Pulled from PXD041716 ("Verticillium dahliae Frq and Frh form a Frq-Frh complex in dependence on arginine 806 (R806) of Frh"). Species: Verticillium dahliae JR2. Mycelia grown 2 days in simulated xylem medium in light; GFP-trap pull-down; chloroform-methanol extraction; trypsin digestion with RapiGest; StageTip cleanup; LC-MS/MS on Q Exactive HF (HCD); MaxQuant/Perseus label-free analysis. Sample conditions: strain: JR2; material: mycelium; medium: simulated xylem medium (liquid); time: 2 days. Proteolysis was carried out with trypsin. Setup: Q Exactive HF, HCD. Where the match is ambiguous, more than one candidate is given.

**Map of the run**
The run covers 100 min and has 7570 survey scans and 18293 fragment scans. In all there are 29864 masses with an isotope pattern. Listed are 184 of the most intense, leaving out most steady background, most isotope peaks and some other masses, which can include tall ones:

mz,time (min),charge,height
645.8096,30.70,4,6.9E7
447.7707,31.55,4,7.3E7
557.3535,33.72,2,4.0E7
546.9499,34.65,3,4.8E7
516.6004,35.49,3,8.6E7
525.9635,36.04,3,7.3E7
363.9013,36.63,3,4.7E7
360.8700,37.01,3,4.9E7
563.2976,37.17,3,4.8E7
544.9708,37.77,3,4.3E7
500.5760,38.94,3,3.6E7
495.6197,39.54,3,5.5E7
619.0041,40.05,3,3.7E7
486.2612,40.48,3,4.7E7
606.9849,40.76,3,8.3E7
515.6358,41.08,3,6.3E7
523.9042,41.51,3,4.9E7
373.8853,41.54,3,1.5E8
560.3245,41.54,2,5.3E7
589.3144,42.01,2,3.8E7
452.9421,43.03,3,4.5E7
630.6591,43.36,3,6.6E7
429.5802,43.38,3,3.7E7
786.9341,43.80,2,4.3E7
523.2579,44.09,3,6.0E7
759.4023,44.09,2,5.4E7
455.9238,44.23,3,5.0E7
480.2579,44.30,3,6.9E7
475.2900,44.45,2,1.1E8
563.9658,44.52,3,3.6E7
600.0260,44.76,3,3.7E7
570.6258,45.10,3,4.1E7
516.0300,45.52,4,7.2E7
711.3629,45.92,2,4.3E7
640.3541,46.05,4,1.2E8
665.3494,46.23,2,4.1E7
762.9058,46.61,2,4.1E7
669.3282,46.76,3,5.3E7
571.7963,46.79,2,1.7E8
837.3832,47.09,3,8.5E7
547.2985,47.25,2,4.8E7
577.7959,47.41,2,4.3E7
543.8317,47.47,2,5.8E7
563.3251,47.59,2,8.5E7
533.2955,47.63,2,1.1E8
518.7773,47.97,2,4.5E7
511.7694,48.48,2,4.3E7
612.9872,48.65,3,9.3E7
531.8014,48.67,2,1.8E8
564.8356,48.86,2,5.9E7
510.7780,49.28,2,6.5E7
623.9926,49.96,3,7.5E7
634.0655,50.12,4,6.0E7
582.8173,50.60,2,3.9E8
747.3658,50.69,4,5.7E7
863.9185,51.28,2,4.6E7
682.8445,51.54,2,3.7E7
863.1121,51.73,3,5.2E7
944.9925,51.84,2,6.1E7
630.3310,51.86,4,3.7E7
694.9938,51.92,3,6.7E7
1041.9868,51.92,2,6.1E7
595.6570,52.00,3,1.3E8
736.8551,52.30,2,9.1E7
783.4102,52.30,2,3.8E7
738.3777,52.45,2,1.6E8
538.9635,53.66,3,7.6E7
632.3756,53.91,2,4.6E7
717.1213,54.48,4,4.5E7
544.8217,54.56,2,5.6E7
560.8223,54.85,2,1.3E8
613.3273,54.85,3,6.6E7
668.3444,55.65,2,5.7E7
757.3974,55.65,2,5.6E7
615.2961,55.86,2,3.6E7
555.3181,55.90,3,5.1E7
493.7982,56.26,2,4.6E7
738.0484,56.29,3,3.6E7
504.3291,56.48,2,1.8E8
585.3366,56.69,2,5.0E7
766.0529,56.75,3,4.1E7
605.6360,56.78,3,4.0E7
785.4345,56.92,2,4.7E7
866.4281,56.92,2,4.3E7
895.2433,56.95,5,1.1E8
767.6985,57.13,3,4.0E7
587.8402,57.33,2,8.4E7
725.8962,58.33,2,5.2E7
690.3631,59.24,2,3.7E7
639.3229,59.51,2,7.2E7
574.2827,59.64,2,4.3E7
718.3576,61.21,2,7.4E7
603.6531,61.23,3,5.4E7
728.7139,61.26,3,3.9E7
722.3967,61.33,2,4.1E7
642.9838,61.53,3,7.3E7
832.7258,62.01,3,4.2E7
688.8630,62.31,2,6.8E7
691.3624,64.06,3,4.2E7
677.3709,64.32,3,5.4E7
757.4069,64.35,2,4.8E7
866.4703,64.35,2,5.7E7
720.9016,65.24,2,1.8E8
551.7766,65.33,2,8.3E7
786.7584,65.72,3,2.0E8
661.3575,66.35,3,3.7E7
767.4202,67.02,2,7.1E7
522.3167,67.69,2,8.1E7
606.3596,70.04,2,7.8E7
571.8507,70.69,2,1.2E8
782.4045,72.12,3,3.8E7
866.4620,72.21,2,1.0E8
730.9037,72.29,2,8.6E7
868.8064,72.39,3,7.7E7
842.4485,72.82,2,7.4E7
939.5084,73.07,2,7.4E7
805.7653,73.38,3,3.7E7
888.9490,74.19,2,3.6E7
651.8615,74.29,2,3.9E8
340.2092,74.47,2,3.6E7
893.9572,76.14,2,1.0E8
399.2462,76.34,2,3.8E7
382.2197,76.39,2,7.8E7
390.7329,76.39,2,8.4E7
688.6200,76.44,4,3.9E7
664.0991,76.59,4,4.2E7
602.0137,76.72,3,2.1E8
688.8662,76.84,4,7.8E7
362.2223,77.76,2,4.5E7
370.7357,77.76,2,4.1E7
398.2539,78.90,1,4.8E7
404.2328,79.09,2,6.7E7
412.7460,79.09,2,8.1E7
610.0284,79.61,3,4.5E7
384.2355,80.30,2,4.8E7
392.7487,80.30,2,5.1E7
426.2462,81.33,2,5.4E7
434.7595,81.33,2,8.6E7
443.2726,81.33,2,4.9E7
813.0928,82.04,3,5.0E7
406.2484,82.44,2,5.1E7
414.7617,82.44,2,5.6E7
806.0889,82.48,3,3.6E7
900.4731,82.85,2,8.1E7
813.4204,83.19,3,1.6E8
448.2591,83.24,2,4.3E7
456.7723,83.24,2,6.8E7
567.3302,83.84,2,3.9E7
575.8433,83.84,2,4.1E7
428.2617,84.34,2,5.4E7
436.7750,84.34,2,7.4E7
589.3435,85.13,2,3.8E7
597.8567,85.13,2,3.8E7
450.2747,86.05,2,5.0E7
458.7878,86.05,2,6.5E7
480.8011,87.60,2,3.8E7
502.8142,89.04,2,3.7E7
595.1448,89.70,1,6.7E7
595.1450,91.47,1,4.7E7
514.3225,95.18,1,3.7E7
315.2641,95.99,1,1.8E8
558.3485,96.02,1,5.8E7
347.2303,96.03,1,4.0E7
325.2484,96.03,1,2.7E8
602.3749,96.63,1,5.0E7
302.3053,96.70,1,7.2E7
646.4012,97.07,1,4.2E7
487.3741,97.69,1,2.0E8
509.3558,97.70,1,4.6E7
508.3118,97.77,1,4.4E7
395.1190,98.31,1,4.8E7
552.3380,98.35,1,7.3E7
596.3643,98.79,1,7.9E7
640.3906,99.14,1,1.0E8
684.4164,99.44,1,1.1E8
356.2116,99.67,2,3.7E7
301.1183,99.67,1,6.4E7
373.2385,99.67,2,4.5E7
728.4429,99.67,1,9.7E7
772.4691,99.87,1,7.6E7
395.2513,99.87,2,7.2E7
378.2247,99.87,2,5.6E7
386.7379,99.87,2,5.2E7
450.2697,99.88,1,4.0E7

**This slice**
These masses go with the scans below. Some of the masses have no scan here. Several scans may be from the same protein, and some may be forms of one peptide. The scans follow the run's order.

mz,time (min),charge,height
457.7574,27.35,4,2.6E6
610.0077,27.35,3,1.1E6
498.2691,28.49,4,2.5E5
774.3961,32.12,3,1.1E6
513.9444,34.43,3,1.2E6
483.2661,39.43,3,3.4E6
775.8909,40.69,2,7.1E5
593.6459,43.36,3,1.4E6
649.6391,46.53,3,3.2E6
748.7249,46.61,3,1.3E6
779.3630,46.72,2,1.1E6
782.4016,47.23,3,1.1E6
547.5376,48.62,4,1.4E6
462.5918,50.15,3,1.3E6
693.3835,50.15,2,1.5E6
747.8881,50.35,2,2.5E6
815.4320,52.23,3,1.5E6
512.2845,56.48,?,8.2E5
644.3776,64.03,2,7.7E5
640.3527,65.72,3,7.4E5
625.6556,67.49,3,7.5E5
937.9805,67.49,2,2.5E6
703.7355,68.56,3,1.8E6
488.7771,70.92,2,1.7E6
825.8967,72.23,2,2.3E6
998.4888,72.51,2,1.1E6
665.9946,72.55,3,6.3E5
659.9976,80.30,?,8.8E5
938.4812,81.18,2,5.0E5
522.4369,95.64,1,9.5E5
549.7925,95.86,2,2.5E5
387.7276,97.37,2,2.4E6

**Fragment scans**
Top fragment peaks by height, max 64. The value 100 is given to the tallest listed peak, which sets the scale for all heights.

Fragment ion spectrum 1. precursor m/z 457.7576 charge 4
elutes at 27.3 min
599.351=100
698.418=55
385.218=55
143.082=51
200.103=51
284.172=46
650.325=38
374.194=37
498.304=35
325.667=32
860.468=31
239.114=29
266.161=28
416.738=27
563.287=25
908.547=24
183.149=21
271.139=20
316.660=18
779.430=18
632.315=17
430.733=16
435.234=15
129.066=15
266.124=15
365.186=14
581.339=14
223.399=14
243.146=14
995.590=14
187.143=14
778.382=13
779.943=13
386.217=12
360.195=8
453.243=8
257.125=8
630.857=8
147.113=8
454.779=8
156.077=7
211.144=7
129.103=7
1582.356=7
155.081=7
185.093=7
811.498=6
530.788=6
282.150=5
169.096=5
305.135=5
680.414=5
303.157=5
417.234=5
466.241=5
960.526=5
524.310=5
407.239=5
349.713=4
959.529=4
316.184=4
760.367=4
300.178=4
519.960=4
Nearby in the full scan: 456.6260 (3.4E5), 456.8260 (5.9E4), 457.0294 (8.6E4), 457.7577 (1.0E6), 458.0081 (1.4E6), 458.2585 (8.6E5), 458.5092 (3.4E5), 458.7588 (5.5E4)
Sequence: AAGAPSIHQSPLVTITHK
Estimated confidence: 0.99
Annotated peaks:
147.113	y1
284.172	y2
385.218	y3
498.304	y4
599.351	y5
300.178	y5^2
698.418	y6
349.713	y6^2
811.498	y7
908.547	y8
454.779	y8^2
995.590	y9
630.857	y11^2
779.430	y14^2
519.960	y14^3
143.082	b2
200.103	b3
271.139	b4
129.103	y1-H2O
266.161	y2-H2O
581.339	y5-H2O
680.414	y6-H2O
243.146	a4
129.066	int(AG)
169.096	int(AP)
183.149	int(PL-CO)
185.093	int(PS)
211.144	int(PL)
239.114	int(TH)
266.124	int(HQ)
316.184	int(TIT)
435.234	int(PSIH)
453.243	int(TITH)
466.241	int(SIHQ)
650.325	int(PSIHQS)

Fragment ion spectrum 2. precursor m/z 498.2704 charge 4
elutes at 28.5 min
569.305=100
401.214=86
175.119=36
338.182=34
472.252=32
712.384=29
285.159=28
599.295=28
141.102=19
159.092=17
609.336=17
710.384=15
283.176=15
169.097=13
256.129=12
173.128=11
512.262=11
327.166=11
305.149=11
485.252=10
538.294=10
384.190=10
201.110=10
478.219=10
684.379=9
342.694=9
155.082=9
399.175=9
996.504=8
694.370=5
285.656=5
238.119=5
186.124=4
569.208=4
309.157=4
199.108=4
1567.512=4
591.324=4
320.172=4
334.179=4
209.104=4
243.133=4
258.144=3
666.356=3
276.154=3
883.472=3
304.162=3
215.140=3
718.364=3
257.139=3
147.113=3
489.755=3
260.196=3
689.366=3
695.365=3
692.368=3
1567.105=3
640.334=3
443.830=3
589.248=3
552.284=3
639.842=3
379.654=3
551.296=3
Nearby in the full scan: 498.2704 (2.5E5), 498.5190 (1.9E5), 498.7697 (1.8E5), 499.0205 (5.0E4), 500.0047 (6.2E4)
Sequence: TVHFNLPGKPGTATPAPER
Estimated confidence: 0.99
Annotated peaks:
175.119	y1
304.162	y2
401.214	y3
201.110	y3^2
472.252	y4
569.305	y5
285.159	y5^2
996.504	y10
591.324	y12^2
639.842	y13^2
338.182	b3
485.252	b4
243.133	b4^2
599.295	b5
712.384	b6
384.190	y3-NH3
551.296	y5-H2O
552.284	y5-NH3
276.154	y5-H2O^2
327.166	y6-NH3^2
489.755	y10-H2O^2
320.172	b3-H2O
694.370	b6-H2O
695.365	b6-NH3
173.128	a2
684.379	a6
141.102	int(PA-CO)
155.082	int(PG)
169.097	int(PA)
186.124	int(GK)
199.108	int(TP)
238.119	int(PGT-H2O)
256.129	int(PGT)
283.176	int(PGK)
399.175	int(HFN)
512.262	int(HFNL)

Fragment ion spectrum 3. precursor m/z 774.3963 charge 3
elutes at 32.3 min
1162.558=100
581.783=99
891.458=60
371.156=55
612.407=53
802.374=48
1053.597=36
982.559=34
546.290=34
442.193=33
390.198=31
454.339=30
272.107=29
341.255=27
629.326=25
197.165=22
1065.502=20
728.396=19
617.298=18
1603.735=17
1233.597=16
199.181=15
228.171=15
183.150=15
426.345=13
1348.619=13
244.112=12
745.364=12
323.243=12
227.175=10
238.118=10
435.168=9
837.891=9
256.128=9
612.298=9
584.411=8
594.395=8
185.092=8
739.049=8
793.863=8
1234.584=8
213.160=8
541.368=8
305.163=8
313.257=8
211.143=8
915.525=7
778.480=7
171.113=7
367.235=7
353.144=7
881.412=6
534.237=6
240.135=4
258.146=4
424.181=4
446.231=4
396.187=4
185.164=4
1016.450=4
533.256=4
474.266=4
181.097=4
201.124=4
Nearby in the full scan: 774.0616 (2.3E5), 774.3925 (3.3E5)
Sequence: none found

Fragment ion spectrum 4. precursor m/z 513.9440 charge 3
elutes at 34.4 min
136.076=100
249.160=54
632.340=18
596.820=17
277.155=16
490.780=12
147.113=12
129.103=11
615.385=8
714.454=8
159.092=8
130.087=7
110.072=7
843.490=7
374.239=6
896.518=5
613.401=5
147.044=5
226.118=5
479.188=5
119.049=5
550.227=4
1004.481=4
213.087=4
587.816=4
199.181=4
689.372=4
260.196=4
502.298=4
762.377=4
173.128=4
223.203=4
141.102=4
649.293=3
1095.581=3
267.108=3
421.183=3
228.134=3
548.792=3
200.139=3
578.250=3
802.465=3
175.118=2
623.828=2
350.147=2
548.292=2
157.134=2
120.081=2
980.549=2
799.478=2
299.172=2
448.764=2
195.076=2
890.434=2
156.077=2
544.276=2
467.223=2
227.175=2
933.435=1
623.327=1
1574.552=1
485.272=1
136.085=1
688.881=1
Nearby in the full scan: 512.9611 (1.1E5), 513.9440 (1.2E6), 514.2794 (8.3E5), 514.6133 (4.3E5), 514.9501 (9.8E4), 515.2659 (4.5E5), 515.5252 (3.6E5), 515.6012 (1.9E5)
Sequence: YLAPDHEVLQNIK
Estimated confidence: 0.99
Annotated peaks:
147.113	y1
260.196	y2
374.239	y3
502.298	y4
615.385	y5
714.454	y6
843.490	y7
980.549	y8
490.780	y8^2
1095.581	y9
548.292	y9^2
596.820	y10^2
632.340	y11^2
688.881	y12^2
277.155	b2
129.103	y1-H2O
130.087	y1-NH3
485.272	y4-NH3
587.816	y10-H2O^2
623.327	y11-H2O^2
623.828	y11-NH3^2
249.160	a2
200.139	int(NI-CO)
213.087	int(PD)
228.134	int(NI)
267.108	int(HE)
350.147	int(PDH)
421.183	int(APDH)
479.188	int(PDHE)
110.072	Imm-H
136.076	Imm-Y

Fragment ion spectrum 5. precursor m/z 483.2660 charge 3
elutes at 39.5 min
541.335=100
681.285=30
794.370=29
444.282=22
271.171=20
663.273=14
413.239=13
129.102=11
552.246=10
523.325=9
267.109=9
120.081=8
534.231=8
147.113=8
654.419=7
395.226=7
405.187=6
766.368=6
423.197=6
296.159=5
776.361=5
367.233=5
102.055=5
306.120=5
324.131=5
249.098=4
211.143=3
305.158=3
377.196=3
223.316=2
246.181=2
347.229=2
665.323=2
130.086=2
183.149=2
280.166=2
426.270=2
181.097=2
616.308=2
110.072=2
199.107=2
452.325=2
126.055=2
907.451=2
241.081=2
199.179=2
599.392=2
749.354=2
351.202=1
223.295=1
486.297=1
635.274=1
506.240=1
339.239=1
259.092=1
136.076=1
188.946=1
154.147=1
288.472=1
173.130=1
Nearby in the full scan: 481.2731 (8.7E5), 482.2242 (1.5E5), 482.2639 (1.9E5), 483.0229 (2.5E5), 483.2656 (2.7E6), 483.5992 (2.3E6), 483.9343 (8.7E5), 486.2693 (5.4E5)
Sequence: EHGVEELLPPTVK
Estimated confidence: 0.99
Annotated peaks:
147.113	y1
246.181	y2
347.229	y3
444.282	y4
541.335	y5
271.171	y5^2
654.419	y6
267.109	b2
324.131	b3
423.197	b4
552.246	b5
681.285	b6
794.370	b7
907.451	b8
129.102	y1-H2O
130.086	y1-NH3
426.270	y4-H2O
523.325	y5-H2O
249.098	b2-H2O
306.120	b3-H2O
405.187	b4-H2O
534.231	b5-H2O
663.273	b6-H2O
776.361	b7-H2O
102.055	a1
766.368	a7
181.097	int(PT-H2O)
183.149	int(LP-CO)
199.107	int(PT)
211.143	int(LP)
241.081	int(EE-H2O)
259.092	int(EE)
296.159	int(PPT)
395.226	int(PPTV)
110.072	Imm-H

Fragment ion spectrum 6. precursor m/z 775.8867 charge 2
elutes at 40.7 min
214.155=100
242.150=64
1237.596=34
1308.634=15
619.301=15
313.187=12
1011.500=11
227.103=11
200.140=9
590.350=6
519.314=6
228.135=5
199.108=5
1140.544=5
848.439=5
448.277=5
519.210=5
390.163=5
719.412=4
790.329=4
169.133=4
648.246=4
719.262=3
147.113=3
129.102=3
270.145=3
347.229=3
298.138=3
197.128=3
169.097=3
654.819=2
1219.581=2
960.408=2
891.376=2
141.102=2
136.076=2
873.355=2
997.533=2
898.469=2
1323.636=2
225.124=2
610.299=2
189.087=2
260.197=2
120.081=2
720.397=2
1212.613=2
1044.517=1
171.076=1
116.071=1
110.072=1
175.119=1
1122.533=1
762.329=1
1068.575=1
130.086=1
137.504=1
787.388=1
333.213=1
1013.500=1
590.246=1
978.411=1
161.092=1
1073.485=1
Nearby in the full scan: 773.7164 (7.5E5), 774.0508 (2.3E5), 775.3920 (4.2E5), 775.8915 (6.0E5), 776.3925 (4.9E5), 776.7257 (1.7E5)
Sequence: none found

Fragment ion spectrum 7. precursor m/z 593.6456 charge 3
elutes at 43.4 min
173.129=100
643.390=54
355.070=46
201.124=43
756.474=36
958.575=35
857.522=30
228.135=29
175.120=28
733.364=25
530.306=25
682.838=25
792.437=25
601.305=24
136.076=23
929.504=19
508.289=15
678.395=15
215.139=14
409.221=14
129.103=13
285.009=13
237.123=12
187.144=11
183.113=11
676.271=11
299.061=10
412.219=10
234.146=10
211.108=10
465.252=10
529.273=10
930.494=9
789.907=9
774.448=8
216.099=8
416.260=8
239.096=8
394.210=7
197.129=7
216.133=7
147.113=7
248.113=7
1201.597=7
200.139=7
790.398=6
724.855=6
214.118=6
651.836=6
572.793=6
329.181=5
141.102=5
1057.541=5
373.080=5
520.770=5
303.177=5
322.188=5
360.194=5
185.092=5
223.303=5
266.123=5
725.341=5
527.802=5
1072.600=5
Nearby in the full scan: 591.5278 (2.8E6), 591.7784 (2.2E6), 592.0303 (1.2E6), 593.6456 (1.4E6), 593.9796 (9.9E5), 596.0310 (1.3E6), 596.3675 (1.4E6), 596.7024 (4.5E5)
Sequence: SLITYGSQHNGIVSFR
Estimated confidence: 0.99
Annotated peaks:
175.120	y1
322.188	y2
409.221	y3
508.289	y4
678.395	y6
792.437	y7
929.504	y8
465.252	y8^2
572.793	y10^2
1201.597	y11
601.305	y11^2
682.838	y12^2
733.364	y13^2
789.907	y14^2
201.124	b2
520.770	y9-NH3^2
724.855	y13-NH3^2
183.113	b2-H2O
173.129	a2
187.144	int(IT-CO)
197.129	int(IT-H2O)
215.139	int(IT)
216.099	int(SQ)
266.123	int(QH)
136.076	Imm-Y

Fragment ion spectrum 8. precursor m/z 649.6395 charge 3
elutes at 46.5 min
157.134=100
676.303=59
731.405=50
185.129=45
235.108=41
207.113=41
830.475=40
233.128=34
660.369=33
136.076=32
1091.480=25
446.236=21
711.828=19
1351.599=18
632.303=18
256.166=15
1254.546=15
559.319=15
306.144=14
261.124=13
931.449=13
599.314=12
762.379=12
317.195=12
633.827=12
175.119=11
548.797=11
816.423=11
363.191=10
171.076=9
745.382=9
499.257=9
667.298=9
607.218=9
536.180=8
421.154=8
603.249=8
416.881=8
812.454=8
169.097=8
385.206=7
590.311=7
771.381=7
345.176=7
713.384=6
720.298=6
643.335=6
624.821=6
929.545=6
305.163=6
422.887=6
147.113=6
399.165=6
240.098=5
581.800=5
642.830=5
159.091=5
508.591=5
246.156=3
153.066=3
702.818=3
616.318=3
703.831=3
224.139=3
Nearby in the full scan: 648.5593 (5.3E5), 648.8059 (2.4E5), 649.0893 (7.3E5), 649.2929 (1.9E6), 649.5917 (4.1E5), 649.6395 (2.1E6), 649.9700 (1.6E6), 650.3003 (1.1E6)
Sequence: no peptide assigned

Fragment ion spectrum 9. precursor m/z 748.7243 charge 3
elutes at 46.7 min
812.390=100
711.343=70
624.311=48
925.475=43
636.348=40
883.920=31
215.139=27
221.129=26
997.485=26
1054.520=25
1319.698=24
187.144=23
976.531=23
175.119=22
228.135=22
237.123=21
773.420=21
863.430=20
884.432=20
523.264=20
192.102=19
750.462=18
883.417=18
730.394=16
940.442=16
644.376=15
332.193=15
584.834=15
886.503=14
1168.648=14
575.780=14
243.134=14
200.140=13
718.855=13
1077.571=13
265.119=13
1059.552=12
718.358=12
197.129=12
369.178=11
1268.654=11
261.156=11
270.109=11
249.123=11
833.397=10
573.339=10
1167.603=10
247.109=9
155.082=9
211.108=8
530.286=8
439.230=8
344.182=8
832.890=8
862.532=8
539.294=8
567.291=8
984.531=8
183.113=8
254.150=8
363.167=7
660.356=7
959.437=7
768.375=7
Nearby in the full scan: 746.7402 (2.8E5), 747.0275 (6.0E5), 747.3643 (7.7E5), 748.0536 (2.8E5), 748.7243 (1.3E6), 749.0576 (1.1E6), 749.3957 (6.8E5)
Sequence: LNEAQGHIITLEITSGQTYR
Estimated confidence: 0.99
Annotated peaks:
175.119	y1
439.230	y3
567.291	y4
624.311	y5
711.343	y6
812.390	y7
925.475	y8
1054.520	y9
1167.603	y10
1268.654	y11
228.135	b2
976.531	b9
1077.571	b10
539.294	b10^2
1319.698	b12
660.356	b12^2
211.108	b2-NH3
1059.552	b10-H2O
530.286	b10-H2O^2
200.140	a2
187.144	int(IT-CO)
197.129	int(IT-H2O)
215.139	int(IT)
237.123	int(TY-CO)
243.134	int(LE)
247.109	int(TY-H2O)
265.119	int(TY)
344.182	int(TLE)

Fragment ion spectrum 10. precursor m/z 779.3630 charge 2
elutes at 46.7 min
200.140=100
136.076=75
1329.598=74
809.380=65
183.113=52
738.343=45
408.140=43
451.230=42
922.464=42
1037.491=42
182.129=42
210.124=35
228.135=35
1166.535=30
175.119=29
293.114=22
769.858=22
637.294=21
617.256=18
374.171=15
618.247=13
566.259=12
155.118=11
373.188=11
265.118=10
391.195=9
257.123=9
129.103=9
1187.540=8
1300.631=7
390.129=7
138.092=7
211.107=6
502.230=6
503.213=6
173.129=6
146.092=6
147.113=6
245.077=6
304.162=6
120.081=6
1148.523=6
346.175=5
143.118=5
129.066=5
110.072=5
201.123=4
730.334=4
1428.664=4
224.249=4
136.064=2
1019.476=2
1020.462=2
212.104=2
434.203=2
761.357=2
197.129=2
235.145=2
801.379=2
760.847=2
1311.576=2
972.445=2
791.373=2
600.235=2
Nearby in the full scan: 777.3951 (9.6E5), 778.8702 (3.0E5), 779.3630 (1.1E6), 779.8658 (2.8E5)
Sequence: QVYEDLATADFER with an M+1 precursor
Estimated confidence: 0.99
Annotated peaks:
175.119	y1
304.162	y2
451.230	y3
566.259	y4
637.294	y5
738.343	y6
809.380	y7
922.464	y8
1037.491	y9
1166.535	y10
1329.598	y11
1428.664	y12
228.135	b2
391.195	b3
434.203	y3-NH3
791.373	y7-H2O
1019.476	y9-H2O
1020.462	y9-NH3
1148.523	y10-H2O
1311.576	y11-H2O
210.124	b2-H2O
211.107	b2-NH3
373.188	b3-H2O
374.171	b3-NH3
502.230	b4-H2O
503.213	b4-NH3
617.256	b5-H2O
618.247	b5-NH3
730.334	b6-H2O
801.379	b7-H2O
200.140	a2
769.858	parent-H2O^2
245.077	int(ED)
265.118	int(YE-CO)
293.114	int(YE)
390.129	int(YED-H2O)
408.140	int(YED)
120.081	Imm-F
136.076	Imm-Y

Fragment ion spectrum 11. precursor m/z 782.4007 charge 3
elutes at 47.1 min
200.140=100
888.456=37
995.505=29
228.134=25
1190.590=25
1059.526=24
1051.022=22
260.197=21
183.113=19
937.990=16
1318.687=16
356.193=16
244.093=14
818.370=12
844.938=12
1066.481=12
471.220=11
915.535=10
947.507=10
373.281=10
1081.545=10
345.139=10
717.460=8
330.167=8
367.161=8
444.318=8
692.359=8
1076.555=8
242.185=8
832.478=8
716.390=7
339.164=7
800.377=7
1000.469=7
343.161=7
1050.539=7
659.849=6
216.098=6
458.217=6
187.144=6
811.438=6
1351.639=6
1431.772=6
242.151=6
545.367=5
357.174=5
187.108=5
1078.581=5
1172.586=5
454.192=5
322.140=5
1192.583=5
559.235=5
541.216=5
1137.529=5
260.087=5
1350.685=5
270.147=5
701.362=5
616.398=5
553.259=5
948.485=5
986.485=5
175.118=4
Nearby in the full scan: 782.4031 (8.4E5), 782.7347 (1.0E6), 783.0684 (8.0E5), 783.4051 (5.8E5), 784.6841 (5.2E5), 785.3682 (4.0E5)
Sequence: NLQDVSGAEIKNEDDTATAILK
Estimated confidence: 0.99
Annotated peaks:
260.197	y2
373.281	y3
187.144	y3^2
444.318	y4
545.367	y5
616.398	y6
832.478	y8
947.507	y9
1076.555	y10
1190.590	y11
1318.687	y12
659.849	y12^2
1431.772	y13
716.390	y13^2
844.938	y16^2
888.456	y17^2
937.990	y18^2
995.505	y19^2
1059.526	y20^2
228.134	b2
356.193	b3
471.220	b4
242.185	y2-H2O
1172.586	y11-H2O
1051.022	y20-NH3^2
339.164	b3-NH3
454.192	b4-NH3
553.259	b5-NH3
200.140	a2
187.108	int(VS)
216.098	int(SGA)
242.151	int(LQ)
244.093	int(QD)
343.161	int(QDV)
345.139	int(SGAE)
357.174	int(LQD)

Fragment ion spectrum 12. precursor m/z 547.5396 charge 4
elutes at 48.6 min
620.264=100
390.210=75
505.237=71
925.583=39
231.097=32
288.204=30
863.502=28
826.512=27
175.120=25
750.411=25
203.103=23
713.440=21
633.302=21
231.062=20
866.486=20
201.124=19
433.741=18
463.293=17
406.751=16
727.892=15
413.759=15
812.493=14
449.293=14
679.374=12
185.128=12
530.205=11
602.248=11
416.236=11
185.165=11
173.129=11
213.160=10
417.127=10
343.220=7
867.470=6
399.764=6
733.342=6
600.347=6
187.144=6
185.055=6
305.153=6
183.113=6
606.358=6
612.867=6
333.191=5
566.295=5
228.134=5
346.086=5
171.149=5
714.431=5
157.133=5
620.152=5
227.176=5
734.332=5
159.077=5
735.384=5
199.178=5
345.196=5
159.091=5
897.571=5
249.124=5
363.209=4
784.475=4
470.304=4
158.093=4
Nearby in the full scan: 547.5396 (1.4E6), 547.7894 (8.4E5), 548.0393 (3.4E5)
Sequence: RKDTVLIVLADDDLDDGSAR
Estimated confidence: 0.99
Annotated peaks:
175.120	y1
333.191	y3
390.210	y4
505.237	y5
620.264	y6
733.342	y7
600.347	b5
713.440	b6
826.512	b7
413.759	b7^2
925.583	b8
463.293	b8^2
612.867	b11^2
727.892	b13^2
158.093	y1-NH3
602.248	y6-H2O
157.133	int(LA-CO)
159.077	int(SA)
173.129	int(TV-CO)
183.113	int(TV-H2O)
185.128	int(LA)
185.165	int(VL-CO)
201.124	int(TV)
213.160	int(VL)
227.176	int(LI)
231.062	int(DD)
346.086	int(DDD)
417.127	int(ADDD)

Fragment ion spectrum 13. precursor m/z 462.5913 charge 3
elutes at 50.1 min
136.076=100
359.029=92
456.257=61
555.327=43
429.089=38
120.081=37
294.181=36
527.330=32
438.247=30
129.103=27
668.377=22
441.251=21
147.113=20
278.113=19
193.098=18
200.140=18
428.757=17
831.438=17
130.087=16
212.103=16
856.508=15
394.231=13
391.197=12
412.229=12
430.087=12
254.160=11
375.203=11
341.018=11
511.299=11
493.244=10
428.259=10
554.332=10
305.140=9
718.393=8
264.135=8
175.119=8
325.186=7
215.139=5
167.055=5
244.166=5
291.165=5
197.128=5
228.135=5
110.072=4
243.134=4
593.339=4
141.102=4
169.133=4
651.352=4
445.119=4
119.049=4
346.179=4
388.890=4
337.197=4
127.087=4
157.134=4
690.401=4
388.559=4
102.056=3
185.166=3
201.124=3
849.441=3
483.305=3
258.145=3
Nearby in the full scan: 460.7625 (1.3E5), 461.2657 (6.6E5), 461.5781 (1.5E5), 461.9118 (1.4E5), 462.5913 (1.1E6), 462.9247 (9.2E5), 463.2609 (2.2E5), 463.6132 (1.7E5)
Sequence: RPTTVYNLFFK
Estimated confidence: 0.99
Annotated peaks:
147.113	y1
294.181	y2
441.251	y3
554.332	y4
668.377	y5
831.438	y6
254.160	b2
456.257	b4
555.327	b5
718.393	b6
129.103	y1-H2O
130.087	y1-NH3
651.352	y5-NH3
337.197	b3-H2O
438.247	b4-H2O
428.259	a4
527.330	a5
200.140	int(NL-CO)
201.124	int(TV)
228.135	int(NL)
278.113	int(YN)
375.203	int(NLF)
391.197	int(YNL)
120.081	Imm-F
136.076	Imm-Y

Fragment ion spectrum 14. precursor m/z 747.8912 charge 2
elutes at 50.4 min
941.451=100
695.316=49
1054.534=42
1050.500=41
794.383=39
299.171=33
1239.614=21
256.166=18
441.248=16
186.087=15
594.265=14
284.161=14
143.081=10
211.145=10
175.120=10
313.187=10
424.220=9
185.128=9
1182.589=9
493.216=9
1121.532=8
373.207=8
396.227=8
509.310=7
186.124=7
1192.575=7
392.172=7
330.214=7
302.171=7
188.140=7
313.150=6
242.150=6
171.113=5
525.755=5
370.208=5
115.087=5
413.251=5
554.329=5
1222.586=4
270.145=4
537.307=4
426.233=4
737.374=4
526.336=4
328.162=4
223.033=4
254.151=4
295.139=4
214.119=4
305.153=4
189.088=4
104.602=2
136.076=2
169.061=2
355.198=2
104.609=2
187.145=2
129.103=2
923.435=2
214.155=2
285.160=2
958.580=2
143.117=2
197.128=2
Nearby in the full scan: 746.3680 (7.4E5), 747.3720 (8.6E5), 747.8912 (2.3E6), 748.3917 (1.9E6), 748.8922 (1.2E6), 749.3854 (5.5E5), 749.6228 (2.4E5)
Sequence: no confident match

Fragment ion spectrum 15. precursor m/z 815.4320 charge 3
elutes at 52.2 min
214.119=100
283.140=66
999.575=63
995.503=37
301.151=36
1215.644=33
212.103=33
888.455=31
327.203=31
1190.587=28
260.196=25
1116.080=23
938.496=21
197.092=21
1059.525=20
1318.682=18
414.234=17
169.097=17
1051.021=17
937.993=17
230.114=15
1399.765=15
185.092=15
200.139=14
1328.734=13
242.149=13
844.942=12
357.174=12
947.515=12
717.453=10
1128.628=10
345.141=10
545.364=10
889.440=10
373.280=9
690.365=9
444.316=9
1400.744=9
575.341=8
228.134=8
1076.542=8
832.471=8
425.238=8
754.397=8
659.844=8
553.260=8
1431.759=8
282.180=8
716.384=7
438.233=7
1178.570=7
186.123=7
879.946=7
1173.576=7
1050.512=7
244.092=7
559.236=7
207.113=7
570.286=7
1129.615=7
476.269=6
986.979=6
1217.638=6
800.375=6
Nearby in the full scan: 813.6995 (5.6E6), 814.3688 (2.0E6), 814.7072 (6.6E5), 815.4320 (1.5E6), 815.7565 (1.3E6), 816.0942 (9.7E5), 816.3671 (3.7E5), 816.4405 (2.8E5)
Against scan 11, this peptide measures about 99.09 Da heavier. Recurring here: that scan's y12^2, y13, y13^2, y16^2, y17^2, y18^2, y19^2 and y20^2.
Sequence: VNLQDVSGAEIKNEDDTATAILK
Estimated confidence: 0.90
Annotated peaks:
260.196	y2
373.280	y3
444.316	y4
545.364	y5
717.453	y7
832.471	y8
947.515	y9
1076.542	y10
1190.587	y11
1318.682	y12
659.844	y12^2
1431.759	y13
716.384	y13^2
844.942	y16^2
888.455	y17^2
937.993	y18^2
995.503	y19^2
1059.525	y20^2
1116.080	y21^2
214.119	b2
327.203	b3
570.286	b5
1173.576	y11-NH3
879.946	y17-NH3^2
986.979	y19-NH3^2
1050.512	y20-H2O^2
1051.021	y20-NH3^2
197.092	b2-NH3
438.233	b4-NH3
553.260	b5-NH3
186.123	a2
200.139	int(NL-CO)
228.134	int(NL)
242.149	int(LQ)
244.092	int(QD)
345.141	int(SGAE)
357.174	int(LQD)
938.496	y18^2 13C

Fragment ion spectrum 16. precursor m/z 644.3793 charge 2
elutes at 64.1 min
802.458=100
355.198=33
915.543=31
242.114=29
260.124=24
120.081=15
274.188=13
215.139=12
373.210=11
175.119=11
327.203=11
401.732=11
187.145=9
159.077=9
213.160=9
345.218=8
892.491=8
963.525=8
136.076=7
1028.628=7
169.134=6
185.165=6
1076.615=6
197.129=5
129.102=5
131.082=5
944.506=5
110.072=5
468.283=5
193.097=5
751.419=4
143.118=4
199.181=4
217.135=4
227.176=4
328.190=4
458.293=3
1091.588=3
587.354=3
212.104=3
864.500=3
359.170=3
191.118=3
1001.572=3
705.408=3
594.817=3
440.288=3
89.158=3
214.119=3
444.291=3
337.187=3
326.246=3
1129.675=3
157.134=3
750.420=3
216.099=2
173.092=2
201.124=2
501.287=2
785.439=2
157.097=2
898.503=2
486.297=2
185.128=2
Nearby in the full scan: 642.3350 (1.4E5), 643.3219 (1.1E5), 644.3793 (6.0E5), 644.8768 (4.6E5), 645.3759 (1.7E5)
Sequence: SATILPNFVGLR
Estimated confidence: 0.99
Annotated peaks:
175.119	y1
444.291	y4
705.408	y6
802.458	y7
401.732	y7^2
915.543	y8
1028.628	y9
1129.675	y10
159.077	b2
260.124	b3
373.210	b4
486.297	b5
785.439	y7-NH3
242.114	b3-H2O
355.198	b4-H2O
468.283	b5-H2O
131.082	a2
129.102	int(VG-CO)
157.097	int(VG)
173.092	int(AT)
187.145	int(TI-CO)
197.129	int(TI-H2O)
199.181	int(IL-CO)
212.104	int(PN)
215.139	int(TI)
227.176	int(IL)
359.170	int(PNF)
120.081	Imm-F

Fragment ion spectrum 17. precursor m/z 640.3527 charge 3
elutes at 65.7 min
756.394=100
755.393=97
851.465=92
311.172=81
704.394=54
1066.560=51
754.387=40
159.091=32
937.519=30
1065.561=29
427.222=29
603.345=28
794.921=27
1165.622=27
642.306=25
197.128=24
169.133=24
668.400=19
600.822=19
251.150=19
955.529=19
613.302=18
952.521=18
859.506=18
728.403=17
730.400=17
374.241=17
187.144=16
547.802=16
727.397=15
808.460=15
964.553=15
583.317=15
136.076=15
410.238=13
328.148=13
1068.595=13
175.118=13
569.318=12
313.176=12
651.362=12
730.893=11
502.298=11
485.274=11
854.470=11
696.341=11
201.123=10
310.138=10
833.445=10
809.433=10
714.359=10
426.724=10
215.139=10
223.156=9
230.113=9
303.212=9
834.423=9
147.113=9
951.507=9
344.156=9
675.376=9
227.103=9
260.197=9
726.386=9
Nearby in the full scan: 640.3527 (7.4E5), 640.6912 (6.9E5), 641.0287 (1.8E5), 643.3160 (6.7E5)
Sequence: KLPETVWTIFTTQNIK
Estimated confidence: 0.90
Annotated peaks:
147.113	y1
260.197	y2
374.241	y3
502.298	y4
603.345	y5
704.394	y6
851.465	y7
964.553	y8
726.386	y12^2
569.318	b5
668.400	b6
854.470	b7
955.529	b8
1068.595	b9
485.274	y4-NH3
833.445	y7-H2O
834.423	y7-NH3
651.362	b6-NH3
937.519	b8-H2O
310.138	int(PET-H2O)
328.148	int(PET)
344.156	int(TQN)
613.302	int(PETVW)
159.091	Imm-W

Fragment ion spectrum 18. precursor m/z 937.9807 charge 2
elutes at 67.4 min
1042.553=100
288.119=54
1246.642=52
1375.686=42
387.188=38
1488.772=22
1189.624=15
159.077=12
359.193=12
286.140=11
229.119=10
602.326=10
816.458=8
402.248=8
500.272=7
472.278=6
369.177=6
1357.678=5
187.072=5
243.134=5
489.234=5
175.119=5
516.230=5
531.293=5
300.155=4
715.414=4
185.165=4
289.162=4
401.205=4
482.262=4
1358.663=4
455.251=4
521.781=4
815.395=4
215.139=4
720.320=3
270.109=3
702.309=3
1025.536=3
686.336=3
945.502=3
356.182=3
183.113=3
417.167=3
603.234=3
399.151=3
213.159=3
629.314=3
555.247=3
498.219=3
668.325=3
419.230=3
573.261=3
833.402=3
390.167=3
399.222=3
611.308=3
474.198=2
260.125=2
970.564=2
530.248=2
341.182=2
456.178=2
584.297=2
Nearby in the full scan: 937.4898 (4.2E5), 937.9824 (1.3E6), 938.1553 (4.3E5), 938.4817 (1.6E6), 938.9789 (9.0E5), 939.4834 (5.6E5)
Sequence: TGEVIEGFPETLAEINR
Estimated confidence: 0.99
Annotated peaks:
175.119	y1
289.162	y2
402.248	y3
531.293	y4
602.326	y5
715.414	y6
816.458	y7
945.502	y8
1042.553	y9
521.781	y9^2
1189.624	y10
1246.642	y11
1375.686	y12
1488.772	y13
159.077	b2
288.119	b3
387.188	b4
500.272	b5
629.314	b6
686.336	b7
833.402	b8
1025.536	y9-NH3
1357.678	y12-H2O
1358.663	y12-NH3
270.109	b3-H2O
369.177	b4-H2O
482.262	b5-H2O
611.308	b6-H2O
668.325	b7-H2O
815.395	b8-H2O
260.125	a3
359.193	a4
472.278	a5
185.165	int(VI-CO)
187.072	int(GE)
213.159	int(VI)
215.139	int(TL)
229.119	int(EV)
243.134	int(IE)
286.140	int(GEV)
300.155	int(IEG)
399.222	int(GEVI)

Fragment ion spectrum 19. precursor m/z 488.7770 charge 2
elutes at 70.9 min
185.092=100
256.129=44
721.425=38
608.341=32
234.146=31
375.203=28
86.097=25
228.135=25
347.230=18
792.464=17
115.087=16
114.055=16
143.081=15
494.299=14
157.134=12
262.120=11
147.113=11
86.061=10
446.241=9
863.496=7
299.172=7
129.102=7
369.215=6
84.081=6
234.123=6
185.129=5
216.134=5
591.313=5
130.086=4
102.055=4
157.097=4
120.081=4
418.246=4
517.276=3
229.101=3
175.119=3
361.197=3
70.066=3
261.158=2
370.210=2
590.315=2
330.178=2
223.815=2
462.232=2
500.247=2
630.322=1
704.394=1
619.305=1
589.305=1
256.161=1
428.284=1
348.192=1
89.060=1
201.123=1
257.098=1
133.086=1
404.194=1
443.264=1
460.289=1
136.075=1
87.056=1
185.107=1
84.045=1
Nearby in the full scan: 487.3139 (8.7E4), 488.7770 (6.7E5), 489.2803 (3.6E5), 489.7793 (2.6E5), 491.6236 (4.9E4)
Sequence: (+42.01)-AAALNFISK
Estimated confidence: 0.99
Annotated peaks:
147.113	y1
234.146	y2
347.230	y3
494.299	y4
608.341	y5
721.425	y6
792.464	y7
863.496	y8
114.055	b1
185.092	b2
256.129	b3
369.215	b4
630.322	b6
129.102	y1-H2O
130.086	y1-NH3
216.134	y2-H2O
591.313	y5-NH3
704.394	y6-NH3
86.061	a1
157.097	a2
228.135	a3
115.087	int(AA-CO)
143.081	int(AA)
157.134	int(AL-CO)
185.129	int(AL)
201.123	int(IS)
234.123	int(NF-CO)
261.158	int(FI)
262.120	int(NF)
299.172	int(ALN)
348.192	int(FIS)
370.210	int(AALN)
375.203	int(LNF)
446.241	int(ALNF)
462.232	int(NFIS)
84.081	Imm-K-NH3
86.097	Imm-L/I
87.056	Imm-N
120.081	Imm-F

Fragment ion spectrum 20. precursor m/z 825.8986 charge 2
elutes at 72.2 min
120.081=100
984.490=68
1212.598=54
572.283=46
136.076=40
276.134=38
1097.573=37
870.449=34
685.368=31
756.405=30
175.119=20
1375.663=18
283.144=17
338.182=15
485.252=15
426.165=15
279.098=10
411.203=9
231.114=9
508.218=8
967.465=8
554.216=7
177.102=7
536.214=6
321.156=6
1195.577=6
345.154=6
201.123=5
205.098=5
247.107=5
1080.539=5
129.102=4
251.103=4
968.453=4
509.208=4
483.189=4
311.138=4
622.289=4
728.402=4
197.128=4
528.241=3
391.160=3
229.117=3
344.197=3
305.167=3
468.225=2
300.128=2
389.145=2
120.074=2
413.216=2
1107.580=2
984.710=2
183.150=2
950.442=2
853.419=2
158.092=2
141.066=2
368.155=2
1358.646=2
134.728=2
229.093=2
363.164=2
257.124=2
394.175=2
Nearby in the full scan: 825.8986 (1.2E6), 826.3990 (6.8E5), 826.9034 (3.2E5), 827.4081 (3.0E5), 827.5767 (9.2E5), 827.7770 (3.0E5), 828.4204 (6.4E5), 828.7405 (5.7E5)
Sequence: AGFYDLNNALSFYR
Estimated confidence: 0.99
Annotated peaks:
175.119	y1
338.182	y2
485.252	y3
572.283	y4
685.368	y5
756.405	y6
870.449	y7
984.490	y8
1097.573	y9
1212.598	y10
1375.663	y11
276.134	b3
158.092	y1-NH3
321.156	y2-NH3
468.225	y3-NH3
853.419	y7-NH3
967.465	y8-NH3
1080.539	y9-NH3
1195.577	y10-NH3
1358.646	y11-NH3
536.214	b5-H2O
177.102	int(GF-CO)
201.123	int(LS)
205.098	int(GF)
229.093	int(NN)
229.117	int(DL)
251.103	int(YD-CO)
279.098	int(YD)
283.144	int(FY-CO)
300.128	int(NNA)
311.138	int(FY)
413.216	int(LNNA)
426.165	int(FYD)
483.189	int(GFYD)
120.081	Imm-F
136.076	Imm-Y

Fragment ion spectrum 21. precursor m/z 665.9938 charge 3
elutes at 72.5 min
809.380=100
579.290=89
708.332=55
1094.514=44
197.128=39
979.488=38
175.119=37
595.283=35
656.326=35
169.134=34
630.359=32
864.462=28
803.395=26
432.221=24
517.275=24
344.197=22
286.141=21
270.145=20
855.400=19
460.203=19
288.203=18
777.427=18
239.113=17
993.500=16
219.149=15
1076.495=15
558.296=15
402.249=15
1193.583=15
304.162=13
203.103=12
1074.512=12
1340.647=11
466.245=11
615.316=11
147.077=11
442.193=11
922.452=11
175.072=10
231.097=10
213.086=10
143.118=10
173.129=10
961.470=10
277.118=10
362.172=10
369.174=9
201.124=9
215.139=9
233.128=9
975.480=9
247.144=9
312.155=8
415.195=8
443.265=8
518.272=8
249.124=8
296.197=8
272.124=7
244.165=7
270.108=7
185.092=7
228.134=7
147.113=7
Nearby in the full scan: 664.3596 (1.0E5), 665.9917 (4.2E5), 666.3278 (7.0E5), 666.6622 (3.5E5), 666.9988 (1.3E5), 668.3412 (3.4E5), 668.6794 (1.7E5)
Sequence: SSLGDPVFVDGLTEFQER
Estimated confidence: 0.99
Annotated peaks:
175.119	y1
304.162	y2
432.221	y3
579.290	y4
708.332	y5
809.380	y6
979.488	y8
1094.514	y9
1193.583	y10
1340.647	y11
175.072	b2
460.203	b5
656.326	b7
803.395	b8
1074.512	b11
415.195	y3-NH3
961.470	y8-H2O
1076.495	y9-H2O
270.145	b3-H2O
442.193	b5-H2O
147.077	a2
169.134	int(PV-CO)
173.129	int(SL-CO)
185.092	int(DP-CO)
197.128	int(PV)
201.124	int(SL)
203.103	int(TE-CO)
213.086	int(DP)
215.139	int(LT)
219.149	int(VF-CO)
231.097	int(TE)
247.144	int(VF)
249.124	int(EF-CO)
270.108	int(GDP)
272.124	int(VDG)
277.118	int(EF)
286.141	int(LGD)
312.155	int(DPV)
344.197	int(PVF)
362.172	int(FVD)
369.174	int(GDPV)
443.265	int(PVFV)
558.296	int(PVFVD)
615.316	int(PVFVDG)

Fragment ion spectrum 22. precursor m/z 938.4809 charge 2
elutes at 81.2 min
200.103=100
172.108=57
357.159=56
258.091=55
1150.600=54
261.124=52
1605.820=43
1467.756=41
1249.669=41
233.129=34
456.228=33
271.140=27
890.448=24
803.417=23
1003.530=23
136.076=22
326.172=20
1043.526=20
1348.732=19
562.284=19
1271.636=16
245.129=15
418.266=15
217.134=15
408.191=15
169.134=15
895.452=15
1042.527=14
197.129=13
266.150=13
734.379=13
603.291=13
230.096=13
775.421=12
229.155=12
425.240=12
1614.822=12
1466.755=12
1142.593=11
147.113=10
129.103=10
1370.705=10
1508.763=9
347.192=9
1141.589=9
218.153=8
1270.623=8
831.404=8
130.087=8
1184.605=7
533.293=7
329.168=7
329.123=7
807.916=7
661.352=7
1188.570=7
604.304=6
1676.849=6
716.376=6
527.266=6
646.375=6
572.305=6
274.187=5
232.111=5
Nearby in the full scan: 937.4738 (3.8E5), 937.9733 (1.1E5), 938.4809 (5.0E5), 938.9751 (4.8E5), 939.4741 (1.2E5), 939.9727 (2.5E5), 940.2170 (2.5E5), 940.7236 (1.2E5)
Sequence: (+57.02)-AAAPC(+57.02)VVFLDELDSIAK
Estimated confidence: 0.65
Annotated peaks:
147.113	y1
218.153	y2
418.266	y4
533.293	y5
646.375	y6
775.421	y7
890.448	y8
1003.530	y9
1150.600	y10
1249.669	y11
1348.732	y12
1508.763	y13
1605.820	y14
803.417	y14^2
1676.849	y15
200.103	b2
271.140	b3
129.103	y1-H2O
130.087	y1-NH3
172.108	a2
230.096	int(PC(+57.02)-CO)
258.091	int(PC(+57.02))
357.159	int(PC(+57.02)V)
456.228	int(PC(+57.02)VV)
716.376	int(PC(+57.02)VVFL)

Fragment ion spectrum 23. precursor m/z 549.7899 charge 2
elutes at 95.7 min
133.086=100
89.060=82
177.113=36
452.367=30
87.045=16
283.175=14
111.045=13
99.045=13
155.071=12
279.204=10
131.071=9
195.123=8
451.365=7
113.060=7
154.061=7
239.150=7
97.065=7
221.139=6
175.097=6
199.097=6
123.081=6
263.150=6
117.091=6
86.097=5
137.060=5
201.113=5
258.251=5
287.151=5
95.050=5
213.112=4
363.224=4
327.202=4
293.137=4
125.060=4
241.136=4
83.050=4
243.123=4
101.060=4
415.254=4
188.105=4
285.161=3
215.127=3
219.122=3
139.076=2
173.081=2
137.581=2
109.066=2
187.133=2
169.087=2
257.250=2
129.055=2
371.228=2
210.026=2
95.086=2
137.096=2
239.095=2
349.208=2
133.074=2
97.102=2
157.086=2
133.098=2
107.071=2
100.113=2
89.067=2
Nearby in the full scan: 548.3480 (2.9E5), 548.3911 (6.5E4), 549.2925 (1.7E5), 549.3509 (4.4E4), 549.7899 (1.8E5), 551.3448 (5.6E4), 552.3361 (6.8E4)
Sequence: no peptide assigned

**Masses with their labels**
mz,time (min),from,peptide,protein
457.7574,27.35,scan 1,AAGAPSIHQSPLVTITHK,homoisocitrate dehydrogenase (A0A2J8D203)
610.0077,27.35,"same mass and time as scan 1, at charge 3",AAGAPSIHQSPLVTITHK,homoisocitrate dehydrogenase (A0A2J8D203)
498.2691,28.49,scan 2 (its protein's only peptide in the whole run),TVHFNLPGKPGTATPAPER,Uncharacterized protein (A0A2J8EIK8) (rests on one peptide)
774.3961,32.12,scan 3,not assigned,-
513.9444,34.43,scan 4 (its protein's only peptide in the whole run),YLAPDHEVLQNIK,SAM-dependent MTase RsmB/NOP-type domain-containing protein (A0AA44WKZ1) (rests on one peptide)
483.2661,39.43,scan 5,EHGVEELLPPTVK,Large ribosomal subunit protein mL59 domain-containing protein (A0A2J8F0F5)
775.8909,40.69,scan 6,not assigned,-
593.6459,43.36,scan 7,SLITYGSQHNGIVSFR,Palmitoyl-protein thioesterase 1 (A0AA44WLN8)
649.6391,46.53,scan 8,not assigned,-
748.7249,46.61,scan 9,LNEAQGHIITLEITSGQTYR,Small nuclear ribonucleoprotein Sm D3 (A0A2J8BRC9)
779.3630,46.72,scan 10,QVYEDLATADFER with an M+1 precursor,HMG box domain-containing protein (A0AA45APR9)
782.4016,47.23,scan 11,NLQDVSGAEIKNEDDTATAILK,Cell division control protein 48 (A0A2J8CQ02)
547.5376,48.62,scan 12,RKDTVLIVLADDDLDDGSAR,Cell division control protein 48 (A0A2J8CQ02)
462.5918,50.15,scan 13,RPTTVYNLFFK,HMG box domain-containing protein (A0AA45APR9)
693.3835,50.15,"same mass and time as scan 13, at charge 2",RPTTVYNLFFK,HMG box domain-containing protein (A0AA45APR9)
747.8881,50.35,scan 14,not assigned,-
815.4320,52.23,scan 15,VNLQDVSGAEIKNEDDTATAILK,Cell division control protein 48 (A0A2J8CQ02)
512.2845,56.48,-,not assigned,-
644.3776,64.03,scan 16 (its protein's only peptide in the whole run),SATILPNFVGLR,Mitochondrial ribosomal protein S19 (A0A444S1P4) (rests on one peptide)
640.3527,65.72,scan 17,KLPETVWTIFTTQNIK,HMG box domain-containing protein (A0AA45APR9)
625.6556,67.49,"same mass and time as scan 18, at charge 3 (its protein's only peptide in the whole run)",TGEVIEGFPETLAEINR,Uncharacterized protein (A0AA44WNY9) (rests on one peptide)
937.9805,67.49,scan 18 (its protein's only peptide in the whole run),TGEVIEGFPETLAEINR,Uncharacterized protein (A0AA44WNY9) (rests on one peptide)
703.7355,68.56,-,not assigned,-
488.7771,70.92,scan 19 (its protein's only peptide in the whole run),(+42.01)-AAALNFISK,Prohibitin (A0A2J8DCQ2) (rests on one peptide)
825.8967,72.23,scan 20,AGFYDLNNALSFYR,leucine--tRNA ligase (A0A444S4N3)
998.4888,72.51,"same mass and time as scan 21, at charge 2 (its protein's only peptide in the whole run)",SSLGDPVFVDGLTEFQER,Glutathione hydrolase (A0AA45AI20) (rests on one peptide)
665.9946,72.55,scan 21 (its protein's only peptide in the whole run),SSLGDPVFVDGLTEFQER,Glutathione hydrolase (A0AA45AI20) (rests on one peptide)
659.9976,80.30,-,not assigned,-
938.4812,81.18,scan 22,(+57.02)-AAAPC(+57.02)VVFLDELDSIAK (uncertain),"Cell division control protein 48 (A0A2J8CQ02), if the peptide is right"
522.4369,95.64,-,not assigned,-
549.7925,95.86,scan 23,not assigned,-
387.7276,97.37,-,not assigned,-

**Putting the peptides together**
- Scans 10, 13 and 17: 3 peptides of HMG box domain-containing protein (BJF96_g2148, A0AA45APR9). These scans cover residues 122-137, 226-236 and 268-280 of its 302 residues.
- Scans 11, 12 and 15: 3 peptides of Cell division control protein 48 (BJF96_g9658, A0A2J8CQ02). These scans cover residues 11-33 and 79-98 of its 816 residues. Scan 22 may belong here too.